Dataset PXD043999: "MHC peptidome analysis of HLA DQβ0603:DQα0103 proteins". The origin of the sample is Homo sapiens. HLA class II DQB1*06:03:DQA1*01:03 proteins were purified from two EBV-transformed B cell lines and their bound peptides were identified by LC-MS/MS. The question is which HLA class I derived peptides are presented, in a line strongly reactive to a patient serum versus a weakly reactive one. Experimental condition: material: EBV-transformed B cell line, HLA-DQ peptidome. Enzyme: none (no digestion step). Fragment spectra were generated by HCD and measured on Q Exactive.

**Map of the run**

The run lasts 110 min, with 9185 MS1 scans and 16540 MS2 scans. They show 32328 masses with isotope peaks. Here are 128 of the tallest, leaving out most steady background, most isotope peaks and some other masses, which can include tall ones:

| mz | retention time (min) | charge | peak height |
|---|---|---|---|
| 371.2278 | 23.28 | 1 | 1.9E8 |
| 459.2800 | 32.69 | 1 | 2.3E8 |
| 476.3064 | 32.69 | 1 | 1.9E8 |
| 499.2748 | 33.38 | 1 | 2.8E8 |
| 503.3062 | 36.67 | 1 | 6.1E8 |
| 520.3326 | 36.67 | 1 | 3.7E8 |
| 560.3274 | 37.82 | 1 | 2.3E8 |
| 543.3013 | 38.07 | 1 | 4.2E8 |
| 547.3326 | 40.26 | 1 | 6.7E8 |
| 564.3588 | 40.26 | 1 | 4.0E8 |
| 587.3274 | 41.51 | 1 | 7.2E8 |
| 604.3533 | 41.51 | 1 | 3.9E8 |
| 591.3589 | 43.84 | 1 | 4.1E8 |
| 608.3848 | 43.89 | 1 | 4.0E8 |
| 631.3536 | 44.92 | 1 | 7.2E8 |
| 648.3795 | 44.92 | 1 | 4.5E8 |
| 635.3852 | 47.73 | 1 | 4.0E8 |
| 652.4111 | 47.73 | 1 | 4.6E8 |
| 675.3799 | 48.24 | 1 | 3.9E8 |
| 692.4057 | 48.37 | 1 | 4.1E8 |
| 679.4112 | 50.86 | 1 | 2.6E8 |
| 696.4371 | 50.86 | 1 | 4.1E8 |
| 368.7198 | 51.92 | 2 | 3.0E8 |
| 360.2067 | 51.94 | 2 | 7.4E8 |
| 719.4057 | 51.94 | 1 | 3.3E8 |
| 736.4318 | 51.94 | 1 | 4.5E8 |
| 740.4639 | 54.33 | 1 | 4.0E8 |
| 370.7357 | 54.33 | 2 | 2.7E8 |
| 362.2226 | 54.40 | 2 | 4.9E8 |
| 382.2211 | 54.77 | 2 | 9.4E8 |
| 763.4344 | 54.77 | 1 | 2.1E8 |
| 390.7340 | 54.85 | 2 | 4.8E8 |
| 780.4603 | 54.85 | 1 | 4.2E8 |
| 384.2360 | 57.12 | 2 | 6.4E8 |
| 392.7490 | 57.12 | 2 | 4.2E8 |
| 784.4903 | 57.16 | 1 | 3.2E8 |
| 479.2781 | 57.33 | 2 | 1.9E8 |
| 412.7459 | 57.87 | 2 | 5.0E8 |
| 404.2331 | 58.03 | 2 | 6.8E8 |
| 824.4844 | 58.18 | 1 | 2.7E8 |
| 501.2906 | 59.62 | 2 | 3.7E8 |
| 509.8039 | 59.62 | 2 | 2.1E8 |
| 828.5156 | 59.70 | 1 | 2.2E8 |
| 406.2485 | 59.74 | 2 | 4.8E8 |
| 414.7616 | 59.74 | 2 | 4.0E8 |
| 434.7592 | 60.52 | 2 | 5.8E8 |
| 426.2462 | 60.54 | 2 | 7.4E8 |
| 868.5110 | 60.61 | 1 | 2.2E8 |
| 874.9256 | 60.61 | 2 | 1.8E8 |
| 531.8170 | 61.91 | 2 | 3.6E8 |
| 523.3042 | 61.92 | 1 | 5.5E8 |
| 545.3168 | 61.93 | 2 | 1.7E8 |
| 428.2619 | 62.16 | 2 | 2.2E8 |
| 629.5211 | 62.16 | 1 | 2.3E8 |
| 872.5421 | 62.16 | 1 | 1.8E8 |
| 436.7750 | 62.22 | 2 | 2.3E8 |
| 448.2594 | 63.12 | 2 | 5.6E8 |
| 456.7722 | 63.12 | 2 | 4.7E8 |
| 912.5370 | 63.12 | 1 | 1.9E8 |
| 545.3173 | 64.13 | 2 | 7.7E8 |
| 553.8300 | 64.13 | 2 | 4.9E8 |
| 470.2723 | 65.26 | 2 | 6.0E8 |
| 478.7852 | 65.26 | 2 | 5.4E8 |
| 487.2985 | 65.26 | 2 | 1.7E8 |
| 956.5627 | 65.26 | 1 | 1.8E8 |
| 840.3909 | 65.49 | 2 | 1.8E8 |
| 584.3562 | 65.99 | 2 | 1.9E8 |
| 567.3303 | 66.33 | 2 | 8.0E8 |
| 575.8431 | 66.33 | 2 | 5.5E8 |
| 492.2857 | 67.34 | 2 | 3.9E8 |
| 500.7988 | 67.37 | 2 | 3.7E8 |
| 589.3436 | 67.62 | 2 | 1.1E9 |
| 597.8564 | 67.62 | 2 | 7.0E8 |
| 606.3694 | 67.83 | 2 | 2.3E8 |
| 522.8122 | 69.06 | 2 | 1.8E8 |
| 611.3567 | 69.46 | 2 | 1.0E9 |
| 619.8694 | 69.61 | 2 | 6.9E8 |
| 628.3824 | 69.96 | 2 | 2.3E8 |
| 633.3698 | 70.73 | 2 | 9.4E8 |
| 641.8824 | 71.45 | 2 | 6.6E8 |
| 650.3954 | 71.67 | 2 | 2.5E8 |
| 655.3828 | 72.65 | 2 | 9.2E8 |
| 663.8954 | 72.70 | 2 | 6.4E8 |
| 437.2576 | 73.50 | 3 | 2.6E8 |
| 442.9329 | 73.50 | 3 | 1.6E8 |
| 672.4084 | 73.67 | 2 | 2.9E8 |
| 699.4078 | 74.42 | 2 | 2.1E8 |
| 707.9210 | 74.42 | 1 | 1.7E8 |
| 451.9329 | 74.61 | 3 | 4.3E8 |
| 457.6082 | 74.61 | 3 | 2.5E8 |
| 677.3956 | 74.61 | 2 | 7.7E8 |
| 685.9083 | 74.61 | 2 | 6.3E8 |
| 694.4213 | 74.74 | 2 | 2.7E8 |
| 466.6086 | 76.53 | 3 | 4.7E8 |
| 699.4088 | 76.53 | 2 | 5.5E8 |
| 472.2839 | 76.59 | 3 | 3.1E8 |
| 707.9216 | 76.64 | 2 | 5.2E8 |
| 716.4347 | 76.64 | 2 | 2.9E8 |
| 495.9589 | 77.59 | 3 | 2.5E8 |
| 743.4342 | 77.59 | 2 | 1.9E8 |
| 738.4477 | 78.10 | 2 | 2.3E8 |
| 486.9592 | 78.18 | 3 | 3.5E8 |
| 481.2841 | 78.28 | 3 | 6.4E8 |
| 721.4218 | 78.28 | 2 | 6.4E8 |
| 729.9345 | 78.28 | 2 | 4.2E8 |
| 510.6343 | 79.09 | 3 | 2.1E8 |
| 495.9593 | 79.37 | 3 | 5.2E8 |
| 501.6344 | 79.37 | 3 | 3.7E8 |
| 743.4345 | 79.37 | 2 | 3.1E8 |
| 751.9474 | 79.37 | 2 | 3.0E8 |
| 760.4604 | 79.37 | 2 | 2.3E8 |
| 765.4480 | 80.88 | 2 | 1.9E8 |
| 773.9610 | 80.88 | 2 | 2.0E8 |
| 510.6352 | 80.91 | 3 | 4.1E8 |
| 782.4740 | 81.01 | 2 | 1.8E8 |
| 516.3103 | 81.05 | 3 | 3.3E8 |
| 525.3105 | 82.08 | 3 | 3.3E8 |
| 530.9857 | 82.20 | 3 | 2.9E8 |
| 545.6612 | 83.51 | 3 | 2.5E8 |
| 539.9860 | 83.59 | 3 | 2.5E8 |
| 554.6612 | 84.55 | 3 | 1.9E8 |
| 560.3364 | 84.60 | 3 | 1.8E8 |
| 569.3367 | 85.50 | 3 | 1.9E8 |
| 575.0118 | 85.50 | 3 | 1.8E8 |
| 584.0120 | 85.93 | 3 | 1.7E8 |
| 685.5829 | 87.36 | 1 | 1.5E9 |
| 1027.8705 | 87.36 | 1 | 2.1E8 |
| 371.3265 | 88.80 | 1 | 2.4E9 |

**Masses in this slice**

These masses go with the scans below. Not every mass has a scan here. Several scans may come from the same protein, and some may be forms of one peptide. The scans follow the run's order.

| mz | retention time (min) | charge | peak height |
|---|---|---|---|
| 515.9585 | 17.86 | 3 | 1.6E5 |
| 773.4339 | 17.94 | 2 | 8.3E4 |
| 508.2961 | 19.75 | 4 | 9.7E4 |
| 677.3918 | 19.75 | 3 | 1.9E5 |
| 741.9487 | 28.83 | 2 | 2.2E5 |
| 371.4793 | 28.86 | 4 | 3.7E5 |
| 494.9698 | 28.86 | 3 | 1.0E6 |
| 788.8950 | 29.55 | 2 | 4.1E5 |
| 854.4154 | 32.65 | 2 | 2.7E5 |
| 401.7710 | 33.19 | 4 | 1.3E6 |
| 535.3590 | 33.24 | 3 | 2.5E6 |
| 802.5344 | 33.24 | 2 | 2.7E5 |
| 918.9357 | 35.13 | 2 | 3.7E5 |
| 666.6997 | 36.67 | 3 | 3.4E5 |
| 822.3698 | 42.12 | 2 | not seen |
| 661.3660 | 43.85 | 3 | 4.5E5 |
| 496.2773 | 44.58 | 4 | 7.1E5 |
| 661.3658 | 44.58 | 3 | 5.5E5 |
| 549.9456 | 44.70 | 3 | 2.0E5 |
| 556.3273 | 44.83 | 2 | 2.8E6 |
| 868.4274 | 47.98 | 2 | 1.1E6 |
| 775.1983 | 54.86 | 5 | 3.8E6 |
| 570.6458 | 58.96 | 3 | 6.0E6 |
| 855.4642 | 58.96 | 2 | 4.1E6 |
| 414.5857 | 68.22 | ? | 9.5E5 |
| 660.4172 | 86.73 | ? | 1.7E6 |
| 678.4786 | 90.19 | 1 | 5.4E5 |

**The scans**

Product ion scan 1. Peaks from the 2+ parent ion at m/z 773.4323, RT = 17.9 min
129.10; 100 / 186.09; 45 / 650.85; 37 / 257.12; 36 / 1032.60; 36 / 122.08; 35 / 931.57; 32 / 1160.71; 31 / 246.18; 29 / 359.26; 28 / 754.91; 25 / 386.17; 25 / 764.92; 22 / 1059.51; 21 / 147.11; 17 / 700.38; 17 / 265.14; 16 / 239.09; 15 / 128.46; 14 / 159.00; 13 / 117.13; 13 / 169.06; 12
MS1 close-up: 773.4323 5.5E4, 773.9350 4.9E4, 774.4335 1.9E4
ID: ANAEKTSGSNVKIVK (confidence 99%)
Explained peaks:
147.11,y1
246.18,y2
359.26,y3
1032.60,y10
186.09,b2
257.12,b3
386.17,b4
1059.51,b11
650.85,b13²⁺
700.38,b14²⁺
129.10,y1-H2O
169.06,b2-NH3
764.92,prec-NH3²⁺

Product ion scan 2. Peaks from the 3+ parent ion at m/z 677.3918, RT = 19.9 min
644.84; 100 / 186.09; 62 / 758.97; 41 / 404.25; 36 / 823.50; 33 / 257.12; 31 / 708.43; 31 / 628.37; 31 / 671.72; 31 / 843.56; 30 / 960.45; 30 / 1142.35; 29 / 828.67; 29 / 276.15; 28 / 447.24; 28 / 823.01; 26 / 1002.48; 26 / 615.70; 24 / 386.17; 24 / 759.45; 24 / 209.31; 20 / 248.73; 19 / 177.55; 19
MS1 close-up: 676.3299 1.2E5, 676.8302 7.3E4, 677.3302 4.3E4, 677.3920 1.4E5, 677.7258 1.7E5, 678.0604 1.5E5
Against scan 1, this peptide measures about 484.30 Da heavier. Shared peaks include scan 1's b2, b3 and b4. Shifted by that mass: that scan's y3 to 843.56 (y7 here).
ID: ANAEKTSGSNVKIVKVKKE (confidence 99%)
Explained peaks:
276.15,y2
404.25,y3
843.56,y7
708.43,y13²⁺
758.97,y14²⁺
823.01,y15²⁺
615.70,y17³⁺
186.09,b2
257.12,b3
386.17,b4
671.72,prec-NH3³⁺
823.50,y15²⁺ iso1

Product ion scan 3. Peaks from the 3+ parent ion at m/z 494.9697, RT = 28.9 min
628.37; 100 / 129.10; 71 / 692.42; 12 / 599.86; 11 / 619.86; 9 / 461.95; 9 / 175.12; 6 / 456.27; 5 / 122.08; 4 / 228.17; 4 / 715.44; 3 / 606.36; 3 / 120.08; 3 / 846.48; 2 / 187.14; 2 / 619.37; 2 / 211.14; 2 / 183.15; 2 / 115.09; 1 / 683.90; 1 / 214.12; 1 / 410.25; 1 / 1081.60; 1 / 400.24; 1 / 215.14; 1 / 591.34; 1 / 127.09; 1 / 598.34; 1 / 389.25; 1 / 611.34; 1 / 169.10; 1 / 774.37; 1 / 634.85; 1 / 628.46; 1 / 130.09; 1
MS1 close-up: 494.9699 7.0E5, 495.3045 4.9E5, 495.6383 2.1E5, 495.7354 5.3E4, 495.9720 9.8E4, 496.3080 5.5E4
ID: VKGPVRMPTKTLR (confidence 99%)
Explained peaks:
175.12,y1
389.25,y3
715.44,y6
846.48,y7
599.86,y10²⁺
400.24,y10³⁺
628.37,y11²⁺
692.42,y12²⁺
461.95,y12³⁺
228.17,b2
591.34,y10-NH3²⁺
619.37,y11-H2O²⁺
619.86,y11-NH3²⁺
683.90,y12-NH3²⁺
211.14,b2-NH3
187.14,TL-CO internal
215.14,TL internal
410.25,GPVR internal

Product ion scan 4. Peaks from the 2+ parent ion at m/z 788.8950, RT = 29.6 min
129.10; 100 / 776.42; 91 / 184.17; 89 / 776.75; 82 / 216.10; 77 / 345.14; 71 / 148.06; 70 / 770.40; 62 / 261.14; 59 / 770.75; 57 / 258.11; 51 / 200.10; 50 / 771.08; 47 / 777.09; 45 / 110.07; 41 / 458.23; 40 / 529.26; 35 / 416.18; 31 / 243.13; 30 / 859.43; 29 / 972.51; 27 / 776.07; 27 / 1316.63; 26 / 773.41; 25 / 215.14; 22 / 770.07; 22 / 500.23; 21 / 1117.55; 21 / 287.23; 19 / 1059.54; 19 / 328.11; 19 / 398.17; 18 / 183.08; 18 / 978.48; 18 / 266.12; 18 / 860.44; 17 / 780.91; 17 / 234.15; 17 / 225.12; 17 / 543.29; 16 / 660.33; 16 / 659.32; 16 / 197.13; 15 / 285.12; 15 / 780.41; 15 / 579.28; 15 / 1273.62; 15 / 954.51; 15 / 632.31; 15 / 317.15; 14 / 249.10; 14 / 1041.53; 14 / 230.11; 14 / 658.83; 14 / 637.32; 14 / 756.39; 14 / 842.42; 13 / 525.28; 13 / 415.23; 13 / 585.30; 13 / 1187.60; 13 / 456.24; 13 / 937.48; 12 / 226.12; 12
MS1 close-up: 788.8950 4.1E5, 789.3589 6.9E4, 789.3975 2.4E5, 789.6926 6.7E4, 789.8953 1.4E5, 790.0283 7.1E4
ID: AQKSQSTQISQELE (confidence 99%)
Explained peaks:
148.06,y1
261.14,y2
200.10,b2
415.23,b4
543.29,b5
859.43,b8
972.51,b9
1059.54,b10
1187.60,b11
1316.63,b12
658.83,b12²⁺
243.13,y2-H2O
500.23,y4-H2O
183.08,b2-NH3
525.28,b5-H2O
954.51,b9-H2O
1041.53,b10-H2O
585.30,b11-H2O²⁺
317.15,QST internal
345.14,SQE internal
458.23,ISQE internal
659.32,b12²⁺ iso1

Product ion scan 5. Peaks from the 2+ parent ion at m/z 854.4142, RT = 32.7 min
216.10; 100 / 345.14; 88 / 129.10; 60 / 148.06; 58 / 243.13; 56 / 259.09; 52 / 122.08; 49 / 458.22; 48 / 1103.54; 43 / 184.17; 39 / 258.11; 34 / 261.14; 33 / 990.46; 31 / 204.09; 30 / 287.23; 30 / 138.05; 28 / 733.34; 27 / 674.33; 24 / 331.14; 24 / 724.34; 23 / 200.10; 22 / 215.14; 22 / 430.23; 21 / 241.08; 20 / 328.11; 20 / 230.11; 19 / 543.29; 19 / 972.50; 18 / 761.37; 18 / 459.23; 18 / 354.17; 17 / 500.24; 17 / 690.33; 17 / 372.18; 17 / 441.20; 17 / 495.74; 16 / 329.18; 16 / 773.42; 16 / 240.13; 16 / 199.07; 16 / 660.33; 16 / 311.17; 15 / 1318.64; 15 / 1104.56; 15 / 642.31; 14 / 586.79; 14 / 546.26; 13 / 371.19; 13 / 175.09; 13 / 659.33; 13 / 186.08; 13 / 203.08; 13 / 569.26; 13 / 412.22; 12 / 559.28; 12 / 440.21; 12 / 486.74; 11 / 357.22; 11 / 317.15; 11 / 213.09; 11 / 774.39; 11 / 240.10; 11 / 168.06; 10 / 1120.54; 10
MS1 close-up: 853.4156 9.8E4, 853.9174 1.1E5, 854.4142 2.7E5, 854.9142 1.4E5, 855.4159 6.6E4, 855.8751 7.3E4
Compared with scan 4, the neutral mass is about 131.04 Da heavier. Shared peaks include that scan's y1 and y2. Shifted by that mass: that scan's b2 to 331.14 (b3 here), b4 to 546.26 (b5 here), b5 to 674.33 (b6 here), b8 to 990.46 (b9 here), b9 to 1103.54 (b10 here).
ID: MAQKSQSTQISQELE (confidence 99%)
Explained peaks:
148.06,y1
261.14,y2
203.08,b2
331.14,b3
459.23,b4
546.26,b5
674.33,b6
761.37,b7
990.46,b9
495.74,b9²⁺
1103.54,b10
1318.64,b12
724.34,b13²⁺
243.13,y2-H2O
372.18,y3-H2O
500.24,y4-H2O
486.74,b9-H2O²⁺
586.79,b11-H2O²⁺
175.09,a2
311.17,QIS-H2O internal
317.15,QST internal
329.18,QIS internal
345.14,SQE internal
371.19,QEL internal
430.23,STQI internal
458.22,ISQE internal

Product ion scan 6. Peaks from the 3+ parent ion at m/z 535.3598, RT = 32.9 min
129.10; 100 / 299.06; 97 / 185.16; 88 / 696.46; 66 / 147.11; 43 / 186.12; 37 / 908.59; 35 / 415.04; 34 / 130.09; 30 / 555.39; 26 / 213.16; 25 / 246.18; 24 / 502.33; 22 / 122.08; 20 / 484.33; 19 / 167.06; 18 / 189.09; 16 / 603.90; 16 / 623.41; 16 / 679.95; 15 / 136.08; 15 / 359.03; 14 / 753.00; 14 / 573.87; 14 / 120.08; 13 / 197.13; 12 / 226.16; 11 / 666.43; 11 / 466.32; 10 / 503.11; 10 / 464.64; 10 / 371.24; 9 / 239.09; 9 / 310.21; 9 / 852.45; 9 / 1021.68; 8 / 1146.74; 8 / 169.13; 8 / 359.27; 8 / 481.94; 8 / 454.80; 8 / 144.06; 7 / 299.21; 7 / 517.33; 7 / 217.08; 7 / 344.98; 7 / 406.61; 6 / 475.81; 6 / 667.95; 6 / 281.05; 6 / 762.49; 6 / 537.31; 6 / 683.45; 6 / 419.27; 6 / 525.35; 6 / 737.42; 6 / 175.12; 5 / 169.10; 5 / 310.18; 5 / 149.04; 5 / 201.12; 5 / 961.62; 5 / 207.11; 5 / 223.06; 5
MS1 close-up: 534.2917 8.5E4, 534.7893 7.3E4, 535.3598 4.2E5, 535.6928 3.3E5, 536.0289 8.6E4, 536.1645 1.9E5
ID: VLGKGKLPKQPVIVK (confidence 99%)
Explained peaks:
147.11,y1
246.18,y2
359.27,y3
555.39,y5
683.45,y6
908.59,y8
454.80,y8²⁺
1021.68,y9
603.90,y11²⁺
667.95,y12²⁺
696.46,y13²⁺
464.64,y13³⁺
753.00,y14²⁺
502.33,y14³⁺
213.16,b2
525.35,b10²⁺
1146.74,b11
573.87,b11²⁺
623.41,b12²⁺
679.95,b13²⁺
129.10,y1-H2O
130.09,y1-NH3
185.16,a2
169.13,PV-CO internal
186.12,GK internal
197.13,PV internal
226.16,PK internal
299.21,LGK internal
310.21,PVI internal
371.24,GKGK internal

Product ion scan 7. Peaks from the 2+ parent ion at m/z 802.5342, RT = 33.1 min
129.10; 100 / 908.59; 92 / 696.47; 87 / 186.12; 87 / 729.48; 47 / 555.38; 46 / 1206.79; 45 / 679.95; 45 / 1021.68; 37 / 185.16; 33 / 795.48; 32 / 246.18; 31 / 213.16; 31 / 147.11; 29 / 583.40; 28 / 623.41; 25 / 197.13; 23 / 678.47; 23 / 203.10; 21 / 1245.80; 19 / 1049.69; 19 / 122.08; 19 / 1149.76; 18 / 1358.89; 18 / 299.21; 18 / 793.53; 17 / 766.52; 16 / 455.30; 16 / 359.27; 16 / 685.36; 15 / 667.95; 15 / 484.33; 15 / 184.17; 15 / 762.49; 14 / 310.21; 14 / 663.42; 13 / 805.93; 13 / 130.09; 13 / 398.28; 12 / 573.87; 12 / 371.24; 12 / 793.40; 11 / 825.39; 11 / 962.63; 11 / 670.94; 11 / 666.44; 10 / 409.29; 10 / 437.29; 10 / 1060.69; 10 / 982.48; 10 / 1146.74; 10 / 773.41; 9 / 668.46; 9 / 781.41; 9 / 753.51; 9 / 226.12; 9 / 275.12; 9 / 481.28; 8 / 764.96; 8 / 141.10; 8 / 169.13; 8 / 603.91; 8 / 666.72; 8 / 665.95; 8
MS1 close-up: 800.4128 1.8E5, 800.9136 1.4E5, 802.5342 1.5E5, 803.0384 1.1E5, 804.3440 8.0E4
The same neutral mass as scan 6, at another charge and at about the same time. Recurring here: that scan's y1, y2, y3, y5, y8, y9, y11²⁺ and y12²⁺.
ID: VLGKGKLPKQPVIVK (confidence 99%)
Explained peaks:
147.11,y1
246.18,y2
359.27,y3
555.38,y5
908.59,y8
1021.68,y9
1149.76,y10
1206.79,y11
603.91,y11²⁺
667.95,y12²⁺
213.16,b2
398.28,b4
455.30,b5
583.40,b6
696.47,b7
793.53,b8
1049.69,b10
1146.74,b11
573.87,b11²⁺
1245.80,b12
623.41,b12²⁺
1358.89,b13
679.95,b13²⁺
729.48,b14²⁺
129.10,y1-H2O
130.09,y1-NH3
437.29,b5-H2O
678.47,b7-H2O
670.94,b13-H2O²⁺
185.16,a2
169.13,PV-CO internal
186.12,GK internal
197.13,PV internal
226.12,QP internal
299.21,LGK internal
310.21,PVI internal
371.24,GKGK internal
663.42,PKQPVI internal

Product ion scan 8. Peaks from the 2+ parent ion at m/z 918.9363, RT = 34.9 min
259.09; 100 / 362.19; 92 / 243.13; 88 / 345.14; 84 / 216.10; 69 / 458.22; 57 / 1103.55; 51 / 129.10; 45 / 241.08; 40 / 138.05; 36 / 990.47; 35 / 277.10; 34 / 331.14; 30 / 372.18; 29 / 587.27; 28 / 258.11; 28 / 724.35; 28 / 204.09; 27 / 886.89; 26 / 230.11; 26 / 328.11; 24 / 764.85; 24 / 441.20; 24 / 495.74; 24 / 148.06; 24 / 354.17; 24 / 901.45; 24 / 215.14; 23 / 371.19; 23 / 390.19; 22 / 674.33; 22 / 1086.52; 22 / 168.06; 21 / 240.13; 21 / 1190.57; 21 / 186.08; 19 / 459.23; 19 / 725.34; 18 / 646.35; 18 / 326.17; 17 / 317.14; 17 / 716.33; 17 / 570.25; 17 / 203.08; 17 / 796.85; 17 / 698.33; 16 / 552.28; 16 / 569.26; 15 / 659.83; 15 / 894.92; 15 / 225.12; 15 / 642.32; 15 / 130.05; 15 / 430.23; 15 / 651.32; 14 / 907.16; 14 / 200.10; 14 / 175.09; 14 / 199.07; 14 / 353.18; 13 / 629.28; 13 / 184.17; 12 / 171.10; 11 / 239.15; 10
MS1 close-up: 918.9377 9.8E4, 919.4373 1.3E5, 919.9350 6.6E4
Compared with scan 5, this peptide measures about 129.04 Da heavier. Shared peaks include scan 5's b3, b4, b6, b9, b9²⁺, b10, b13²⁺ and y1. Shifted by that mass: scan 5's y2 to 390.19 (y3 here).
ID: MAQKSQSTQISQELEE (confidence 99%)
Explained peaks:
148.06,y1
277.10,y2
390.19,y3
203.08,b2
331.14,b3
459.23,b4
674.33,b6
990.47,b9
495.74,b9²⁺
1103.55,b10
552.28,b10²⁺
1190.57,b11
659.83,b12²⁺
724.35,b13²⁺
130.05,y1-H2O
259.09,y2-H2O
372.18,y3-H2O
629.28,y5-H2O
1086.52,b10-NH3
587.27,b11-NH3²⁺
651.32,b12-NH3²⁺
175.09,a2
317.14,QST internal
345.14,SQE internal
353.18,QEL-H2O internal
371.19,QEL internal
430.23,STQI internal
458.22,ISQE internal

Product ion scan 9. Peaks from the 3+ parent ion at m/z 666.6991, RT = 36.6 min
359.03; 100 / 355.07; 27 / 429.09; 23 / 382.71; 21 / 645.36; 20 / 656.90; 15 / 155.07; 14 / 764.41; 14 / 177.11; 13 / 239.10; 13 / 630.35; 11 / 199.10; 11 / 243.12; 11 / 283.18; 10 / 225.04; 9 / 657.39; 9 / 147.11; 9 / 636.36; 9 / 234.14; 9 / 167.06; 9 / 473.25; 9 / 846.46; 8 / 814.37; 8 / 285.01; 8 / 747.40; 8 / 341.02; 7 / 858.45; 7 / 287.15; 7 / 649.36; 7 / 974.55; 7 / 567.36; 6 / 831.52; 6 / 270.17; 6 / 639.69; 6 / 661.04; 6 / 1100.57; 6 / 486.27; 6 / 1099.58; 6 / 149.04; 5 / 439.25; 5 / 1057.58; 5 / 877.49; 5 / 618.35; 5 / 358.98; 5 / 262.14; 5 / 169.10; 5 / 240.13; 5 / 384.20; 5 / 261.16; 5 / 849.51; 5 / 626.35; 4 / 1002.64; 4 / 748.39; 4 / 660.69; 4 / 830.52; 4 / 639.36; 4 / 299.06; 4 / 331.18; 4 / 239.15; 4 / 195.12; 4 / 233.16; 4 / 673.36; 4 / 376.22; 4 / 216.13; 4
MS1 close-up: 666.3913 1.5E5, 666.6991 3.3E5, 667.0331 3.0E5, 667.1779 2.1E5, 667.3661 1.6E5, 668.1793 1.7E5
ID: ARAHSIQIM(+15.99)KVEEIAASK (confidence 99%)
Explained peaks:
147.11,y1
234.14,y2
376.22,y4
618.35,y6
747.40,y7
846.46,y8
974.55,y9
262.14,b5²⁺
636.36,b6
764.41,b7
382.71,b7²⁺
877.49,b8
439.25,b8²⁺
626.35,b11²⁺
216.13,y2-H2O
673.36,y12-NH3²⁺
849.51,a8
645.36,prec-CH4SO³⁺
660.69,prec-H2O³⁺

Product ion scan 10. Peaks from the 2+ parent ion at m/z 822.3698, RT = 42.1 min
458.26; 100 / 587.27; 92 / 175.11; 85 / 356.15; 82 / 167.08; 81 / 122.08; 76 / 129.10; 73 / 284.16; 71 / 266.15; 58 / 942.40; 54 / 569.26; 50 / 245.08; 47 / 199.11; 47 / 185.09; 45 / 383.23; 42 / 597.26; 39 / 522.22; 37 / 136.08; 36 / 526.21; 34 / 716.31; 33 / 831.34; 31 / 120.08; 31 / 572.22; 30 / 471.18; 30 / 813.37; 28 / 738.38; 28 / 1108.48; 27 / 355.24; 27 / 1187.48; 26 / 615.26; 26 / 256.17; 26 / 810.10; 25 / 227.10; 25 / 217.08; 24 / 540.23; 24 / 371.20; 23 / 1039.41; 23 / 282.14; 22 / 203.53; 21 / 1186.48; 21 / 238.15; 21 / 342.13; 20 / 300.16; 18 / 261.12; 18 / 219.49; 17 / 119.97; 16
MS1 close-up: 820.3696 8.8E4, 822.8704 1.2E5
ID: DEPTTATDPEEPSVVG (confidence 90%)
Explained peaks:
175.11,y2
458.26,y5
245.08,b2
342.13,b3
615.26,b6
716.31,b7
831.34,b8
1186.48,b11
256.17,y3-H2O
526.21,b5-H2O
597.26,b6-H2O
1039.41,b10-H2O
217.08,a2
587.27,a6
813.37,prec-H2O²⁺
266.15,PSV-H2O internal
282.14,PTT-H2O internal
284.16,PSV internal
300.16,PTT internal
356.15,PEE internal
371.20,PTTA internal
383.23,PSVV internal
1187.48,b11 iso1

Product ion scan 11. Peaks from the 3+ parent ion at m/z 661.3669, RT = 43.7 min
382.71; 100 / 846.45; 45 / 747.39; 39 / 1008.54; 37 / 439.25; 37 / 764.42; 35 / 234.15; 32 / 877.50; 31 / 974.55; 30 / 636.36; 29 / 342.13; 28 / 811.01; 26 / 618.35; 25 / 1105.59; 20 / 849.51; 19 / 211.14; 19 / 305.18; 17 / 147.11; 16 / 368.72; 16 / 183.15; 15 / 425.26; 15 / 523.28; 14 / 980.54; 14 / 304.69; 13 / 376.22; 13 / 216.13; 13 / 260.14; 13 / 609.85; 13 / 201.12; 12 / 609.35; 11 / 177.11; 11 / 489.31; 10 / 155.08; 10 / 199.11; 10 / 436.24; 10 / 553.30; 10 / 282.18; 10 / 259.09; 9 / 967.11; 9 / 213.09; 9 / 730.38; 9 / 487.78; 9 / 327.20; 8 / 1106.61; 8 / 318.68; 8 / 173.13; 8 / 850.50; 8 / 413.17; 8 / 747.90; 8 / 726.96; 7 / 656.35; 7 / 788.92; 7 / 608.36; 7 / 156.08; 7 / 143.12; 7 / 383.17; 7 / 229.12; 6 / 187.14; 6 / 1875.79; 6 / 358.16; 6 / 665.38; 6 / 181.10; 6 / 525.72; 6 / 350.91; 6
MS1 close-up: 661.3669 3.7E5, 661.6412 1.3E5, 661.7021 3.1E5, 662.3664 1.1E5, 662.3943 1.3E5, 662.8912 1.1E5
Relative to scan 9, the neutral mass is about 16.00 Da lighter. Recurring here: scan 9's b8²⁺, y1, y2, y4, y6, y7, y8 and y9.
ID: ARAHSIQIMKVEEIAASK (confidence 99%)
Explained peaks:
147.11,y1
234.15,y2
305.18,y3
376.22,y4
489.31,y5
618.35,y6
747.39,y7
846.45,y8
974.55,y9
487.78,y9²⁺
1105.59,y10
553.30,y10²⁺
609.85,y11²⁺
436.24,b4
523.28,b5
636.36,b6
318.68,b6²⁺
764.42,b7
382.71,b7²⁺
877.50,b8
439.25,b8²⁺
1008.54,b9
216.13,y2-H2O
609.35,b11-H2O²⁺
608.36,a6
849.51,a8
980.54,a9
173.13,SI-CO internal
201.12,SI internal
229.12,VE internal
259.09,EE internal
260.14,MK internal
358.16,VEE internal

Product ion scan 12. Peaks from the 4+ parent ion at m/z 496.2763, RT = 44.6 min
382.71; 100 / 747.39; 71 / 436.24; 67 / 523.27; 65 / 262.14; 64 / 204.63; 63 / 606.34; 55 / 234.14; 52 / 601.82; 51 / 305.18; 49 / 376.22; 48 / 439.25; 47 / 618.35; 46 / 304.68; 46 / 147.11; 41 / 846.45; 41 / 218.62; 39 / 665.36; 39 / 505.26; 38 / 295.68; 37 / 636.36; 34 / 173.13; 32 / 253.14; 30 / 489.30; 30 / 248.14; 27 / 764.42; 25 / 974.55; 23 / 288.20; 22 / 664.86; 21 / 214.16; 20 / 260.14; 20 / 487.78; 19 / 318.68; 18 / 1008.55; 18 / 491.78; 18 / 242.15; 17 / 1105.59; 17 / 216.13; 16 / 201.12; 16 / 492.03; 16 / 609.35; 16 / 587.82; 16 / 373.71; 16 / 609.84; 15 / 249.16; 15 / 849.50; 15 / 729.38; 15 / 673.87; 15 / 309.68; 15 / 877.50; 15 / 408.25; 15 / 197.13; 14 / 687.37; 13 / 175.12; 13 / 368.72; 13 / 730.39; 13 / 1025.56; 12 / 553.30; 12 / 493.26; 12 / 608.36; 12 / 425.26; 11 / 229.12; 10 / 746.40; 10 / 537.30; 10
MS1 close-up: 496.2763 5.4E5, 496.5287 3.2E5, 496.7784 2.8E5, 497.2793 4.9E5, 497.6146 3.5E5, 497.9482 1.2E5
Same neutral mass as scan 11, in a different charge state. The peaks in common include that scan's y6, y7, y8, y9, y9²⁺, y10, y10²⁺ and y11²⁺.
ID: ARAHSIQIMKVEEIAASK (confidence 99%)
Explained peaks:
147.11,y1
234.14,y2
305.18,y3
376.22,y4
489.30,y5
618.35,y6
309.68,y6²⁺
747.39,y7
846.45,y8
974.55,y9
487.78,y9²⁺
1105.59,y10
553.30,y10²⁺
609.84,y11²⁺
673.87,y12²⁺
436.24,b4
218.62,b4²⁺
523.27,b5
262.14,b5²⁺
636.36,b6
318.68,b6²⁺
764.42,b7
382.71,b7²⁺
877.50,b8
439.25,b8²⁺
1008.55,b9
216.13,y2-H2O
729.38,y7-H2O
664.86,y12-H2O²⁺
665.36,y12-NH3²⁺
505.26,b5-H2O
253.14,b5-H2O²⁺
746.40,b7-H2O
373.71,b7-H2O²⁺
609.35,b11-H2O²⁺
408.25,a4
608.36,a6
849.50,a8
491.78,prec-H2O⁴⁺
173.13,SI-CO internal
201.12,SI internal
214.16,IQ-CO internal
229.12,VE internal
242.15,IQ internal
260.14,MK internal
492.03,prec-H2O⁴⁺ iso1

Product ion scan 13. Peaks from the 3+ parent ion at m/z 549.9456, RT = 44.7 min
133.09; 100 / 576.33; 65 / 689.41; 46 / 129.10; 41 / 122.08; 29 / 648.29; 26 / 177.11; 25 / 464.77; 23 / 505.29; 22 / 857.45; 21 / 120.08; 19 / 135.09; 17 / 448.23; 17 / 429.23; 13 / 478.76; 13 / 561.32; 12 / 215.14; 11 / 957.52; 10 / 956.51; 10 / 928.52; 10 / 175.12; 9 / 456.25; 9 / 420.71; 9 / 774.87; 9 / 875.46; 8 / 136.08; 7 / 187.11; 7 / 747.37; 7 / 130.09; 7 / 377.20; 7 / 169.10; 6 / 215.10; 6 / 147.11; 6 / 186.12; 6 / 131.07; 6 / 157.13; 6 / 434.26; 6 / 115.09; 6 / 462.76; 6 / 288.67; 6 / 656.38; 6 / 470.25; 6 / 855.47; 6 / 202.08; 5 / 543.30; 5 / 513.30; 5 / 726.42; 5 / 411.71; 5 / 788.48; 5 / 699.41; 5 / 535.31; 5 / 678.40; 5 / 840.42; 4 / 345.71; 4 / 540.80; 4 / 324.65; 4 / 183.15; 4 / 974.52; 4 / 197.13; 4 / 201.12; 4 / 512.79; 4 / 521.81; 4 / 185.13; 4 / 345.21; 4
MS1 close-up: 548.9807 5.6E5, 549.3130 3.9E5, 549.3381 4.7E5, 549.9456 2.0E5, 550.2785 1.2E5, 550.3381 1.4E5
ID: VDEQTTVKVPMMNR (confidence 90%)
Explained peaks:
175.12,y1
648.29,y5
324.65,y5²⁺
747.37,y6
875.46,y7
974.52,y8
774.87,y13²⁺
215.10,b2
957.52,y8-NH3
187.11,a2
Likely co-fragmented peptide: KREELSNVLAAMRK, 3+, precursor 548.98. Ions: y1 147.11, y3 434.26, y4 505.29, y5 576.33, b5 656.38, y6 689.41, y7 788.48, b7 857.45, b8 956.51

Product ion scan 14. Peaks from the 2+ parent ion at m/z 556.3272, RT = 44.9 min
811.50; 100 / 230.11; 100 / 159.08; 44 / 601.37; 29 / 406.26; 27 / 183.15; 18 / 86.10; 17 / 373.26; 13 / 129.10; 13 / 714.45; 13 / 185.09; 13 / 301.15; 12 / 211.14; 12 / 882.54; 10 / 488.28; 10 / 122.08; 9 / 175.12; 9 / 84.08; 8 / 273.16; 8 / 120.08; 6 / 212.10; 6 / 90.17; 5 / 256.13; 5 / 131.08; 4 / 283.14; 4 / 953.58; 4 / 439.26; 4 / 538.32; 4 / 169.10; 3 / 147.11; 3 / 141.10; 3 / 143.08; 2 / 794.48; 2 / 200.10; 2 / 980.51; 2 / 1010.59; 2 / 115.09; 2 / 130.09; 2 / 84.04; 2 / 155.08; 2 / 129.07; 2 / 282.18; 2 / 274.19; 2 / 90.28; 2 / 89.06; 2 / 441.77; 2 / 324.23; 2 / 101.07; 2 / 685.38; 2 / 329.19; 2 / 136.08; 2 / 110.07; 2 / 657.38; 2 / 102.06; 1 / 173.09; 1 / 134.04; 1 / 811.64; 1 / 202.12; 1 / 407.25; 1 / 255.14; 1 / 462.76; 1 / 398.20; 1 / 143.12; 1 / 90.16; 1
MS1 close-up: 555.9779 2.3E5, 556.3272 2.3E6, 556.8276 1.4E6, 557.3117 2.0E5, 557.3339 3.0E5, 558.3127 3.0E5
ID: TGAAPIIDVVR (confidence 99%)
Explained peaks:
175.12,y1
274.19,y2
373.26,y3
488.28,y4
601.37,y5
714.45,y6
811.50,y7
406.26,y7²⁺
882.54,y8
441.77,y8²⁺
953.58,y9
1010.59,y10
159.08,b2
230.11,b3
301.15,b4
398.20,b5
794.48,y7-NH3
212.10,b3-H2O
283.14,b4-H2O
131.08,a2
202.12,a3
273.16,a4
101.07,GA-CO internal
115.09,AA-CO internal
129.07,GA internal
141.10,AP-CO internal
143.08,AA internal
169.10,AP internal
183.15,PI-CO internal
200.10,GAA internal
211.14,PI internal
282.18,API internal
324.23,PII internal
439.26,PIID internal
538.32,PIIDV internal
86.10,L/I immonium

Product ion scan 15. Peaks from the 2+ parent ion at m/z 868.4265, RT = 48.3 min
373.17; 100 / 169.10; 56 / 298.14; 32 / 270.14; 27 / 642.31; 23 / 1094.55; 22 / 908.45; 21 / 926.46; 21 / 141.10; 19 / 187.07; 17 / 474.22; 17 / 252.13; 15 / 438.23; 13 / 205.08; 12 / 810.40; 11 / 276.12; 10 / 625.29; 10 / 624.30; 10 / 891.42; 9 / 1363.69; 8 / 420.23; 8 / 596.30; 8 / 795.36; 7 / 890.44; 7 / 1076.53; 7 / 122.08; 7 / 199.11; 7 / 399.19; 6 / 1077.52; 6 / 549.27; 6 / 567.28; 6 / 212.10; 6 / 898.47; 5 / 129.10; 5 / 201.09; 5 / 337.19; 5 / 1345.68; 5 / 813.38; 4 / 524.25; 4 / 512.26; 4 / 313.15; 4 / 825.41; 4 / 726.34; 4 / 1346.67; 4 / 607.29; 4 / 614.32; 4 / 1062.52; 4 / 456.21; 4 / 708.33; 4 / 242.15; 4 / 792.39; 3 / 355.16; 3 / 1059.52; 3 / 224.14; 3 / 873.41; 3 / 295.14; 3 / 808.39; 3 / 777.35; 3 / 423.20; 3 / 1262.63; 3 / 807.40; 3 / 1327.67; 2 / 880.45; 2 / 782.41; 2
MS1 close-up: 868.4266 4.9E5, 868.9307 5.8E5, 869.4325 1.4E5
ID: TPNPNTTSLPAPATPAEG (confidence 99%)
Explained peaks:
205.08,y2
276.12,y3
373.17,y4
474.22,y5
642.31,y7
810.40,y9
199.11,b2
313.15,b3
524.25,b5
625.29,b6
726.34,b7
813.38,b8
926.46,b9
1094.55,b11
1262.63,b13
1363.69,b14
187.07,y2-H2O
355.16,y4-H2O
456.21,y5-H2O
624.30,y7-H2O
792.39,y9-H2O
295.14,b3-H2O
708.33,b7-H2O
795.36,b8-H2O
908.45,b9-H2O
1076.53,b11-H2O
1077.52,b11-NH3
1345.68,b14-H2O
1346.67,b14-NH3
898.47,a9
141.10,PA-CO internal
169.10,PA internal
201.09,AE internal
212.10,PN internal
252.13,PAT-H2O internal
270.14,PAT internal
298.14,PAE internal
337.19,PAPA internal
399.19,TPAE internal
423.20,PNPN internal
438.23,PAPAT internal
567.28,PATPAE internal
614.32,PNTTSL internal

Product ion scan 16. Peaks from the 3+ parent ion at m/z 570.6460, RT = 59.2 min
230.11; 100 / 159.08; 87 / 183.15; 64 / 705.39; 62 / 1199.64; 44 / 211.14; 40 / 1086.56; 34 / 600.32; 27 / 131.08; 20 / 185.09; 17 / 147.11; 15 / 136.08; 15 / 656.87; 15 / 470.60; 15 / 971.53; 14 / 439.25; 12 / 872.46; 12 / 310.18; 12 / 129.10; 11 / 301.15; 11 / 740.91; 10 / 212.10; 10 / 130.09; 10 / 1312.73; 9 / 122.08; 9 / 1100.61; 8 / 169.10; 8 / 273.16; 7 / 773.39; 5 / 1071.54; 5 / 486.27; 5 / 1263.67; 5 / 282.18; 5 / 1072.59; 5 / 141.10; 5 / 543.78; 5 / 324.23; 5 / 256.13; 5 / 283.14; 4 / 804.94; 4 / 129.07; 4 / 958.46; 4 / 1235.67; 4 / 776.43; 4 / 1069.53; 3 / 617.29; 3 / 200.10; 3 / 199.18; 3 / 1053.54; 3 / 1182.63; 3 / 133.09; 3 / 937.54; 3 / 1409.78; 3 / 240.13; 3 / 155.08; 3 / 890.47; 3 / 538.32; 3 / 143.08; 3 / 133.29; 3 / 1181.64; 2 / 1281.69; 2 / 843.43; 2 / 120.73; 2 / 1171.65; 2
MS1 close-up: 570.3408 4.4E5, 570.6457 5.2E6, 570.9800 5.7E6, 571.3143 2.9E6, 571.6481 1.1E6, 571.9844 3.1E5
Relative to scan 14, the neutral mass is about 598.28 Da heavier. The peaks in common include that scan's b2, b3 and b4. Shifted by that mass: scan 14's y1 to 773.39 (y6 here), y2 to 872.46 (y7 here), y3 to 971.53 (y8 here), y4 to 1086.56 (y9 here), y5 to 1199.64 (y10 here).
ID: TGAAPIIDVVRSGYYK (confidence 99%)
Explained peaks:
147.11,y1
310.18,y2
617.29,y5
773.39,y6
872.46,y7
971.53,y8
486.27,y8²⁺
1086.56,y9
543.78,y9²⁺
1199.64,y10
600.32,y10²⁺
1312.73,y11
656.87,y11²⁺
1409.78,y12
705.39,y12²⁺
740.91,y13²⁺
776.43,y14²⁺
804.94,y15²⁺
159.08,b2
230.11,b3
301.15,b4
937.54,b10
129.10,y1-H2O
130.09,y1-NH3
1069.53,y9-NH3
212.10,b3-H2O
283.14,b4-H2O
131.08,a2
273.16,a4
129.07,GA internal
141.10,AP-CO internal
143.08,AA internal
169.10,AP internal
183.15,PI-CO internal
200.10,GAA internal
211.14,PI internal
240.13,AAP internal
282.18,API internal
324.23,PII internal
439.25,PIID internal
538.32,PIIDV internal
136.08,Y immonium

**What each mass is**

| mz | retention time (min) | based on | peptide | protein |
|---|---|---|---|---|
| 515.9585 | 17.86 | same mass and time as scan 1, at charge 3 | ANAEKTSGSNVKIVK | ATP5F1E |
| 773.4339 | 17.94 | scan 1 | ANAEKTSGSNVKIVK | ATP5F1E |
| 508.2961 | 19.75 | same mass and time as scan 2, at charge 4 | ANAEKTSGSNVKIVKVKKE | ATP5F1E |
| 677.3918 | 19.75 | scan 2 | ANAEKTSGSNVKIVKVKKE | ATP5F1E |
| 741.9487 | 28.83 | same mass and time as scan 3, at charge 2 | VKGPVRMPTKTLR | RPS20 |
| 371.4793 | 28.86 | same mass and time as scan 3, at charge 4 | VKGPVRMPTKTLR | RPS20 |
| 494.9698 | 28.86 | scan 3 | VKGPVRMPTKTLR | RPS20 |
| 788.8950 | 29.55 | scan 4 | AQKSQSTQISQELE | FCER2 |
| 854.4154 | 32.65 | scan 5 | MAQKSQSTQISQELE | FCER2 |
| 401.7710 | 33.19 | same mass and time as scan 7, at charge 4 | VLGKGKLPKQPVIVK | RPL27A |
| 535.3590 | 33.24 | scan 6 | VLGKGKLPKQPVIVK | RPL27A |
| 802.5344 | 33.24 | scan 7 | VLGKGKLPKQPVIVK | RPL27A |
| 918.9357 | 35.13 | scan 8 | MAQKSQSTQISQELEE | FCER2 |
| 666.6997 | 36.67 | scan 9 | ARAHSIQIM(+15.99)KVEEIAASK | RPL18A |
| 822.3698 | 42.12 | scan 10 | DEPTTATDPEEPSVVG | WWP2 |
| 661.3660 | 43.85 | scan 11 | ARAHSIQIMKVEEIAASK | RPL18A |
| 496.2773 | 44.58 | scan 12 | ARAHSIQIMKVEEIAASK | RPL18A |
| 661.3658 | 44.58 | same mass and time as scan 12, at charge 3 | ARAHSIQIMKVEEIAASK | RPL18A |
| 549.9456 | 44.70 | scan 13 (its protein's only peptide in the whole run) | VDEQTTVKVPMMNR | SERPINA1 of Bos taurus, a contaminant (rests on one peptide) |
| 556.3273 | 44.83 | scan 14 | TGAAPIIDVVR | RPL27A |
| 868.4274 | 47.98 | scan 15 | TPNPNTTSLPAPATPAEG | WWP2 |
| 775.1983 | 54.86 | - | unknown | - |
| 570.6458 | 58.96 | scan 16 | TGAAPIIDVVRSGYYK | RPL27A |
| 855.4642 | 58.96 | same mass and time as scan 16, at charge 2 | TGAAPIIDVVRSGYYK | RPL27A |
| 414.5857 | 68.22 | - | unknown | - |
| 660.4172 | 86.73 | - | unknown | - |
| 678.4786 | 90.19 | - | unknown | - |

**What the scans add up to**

- Scans 1 and 2: 2 peptides of ATP synthase F(1) complex subunit epsilon, mitochondrial (ATP5F1E, P56381). These scans cover residues 33-51 of its 51 residues.
- Scans 4, 5 and 8: 3 peptides of Low affinity immunoglobulin epsilon Fc receptor (FCER2, P06734). These scans cover residues 79-94 of its 321 residues.
- Scans 6, 7, 14 and 16: 3 peptides of Large ribosomal subunit protein uL15 (RPL27A, P46776). These scans cover residues 95-125 of its 148 residues.
- Scans 10 and 15: 2 peptides of NEDD4-like E3 ubiquitin-protein ligase WWP2 (WWP2, O00308). These scans cover residues 237-252 and 264-281 of its 870 residues.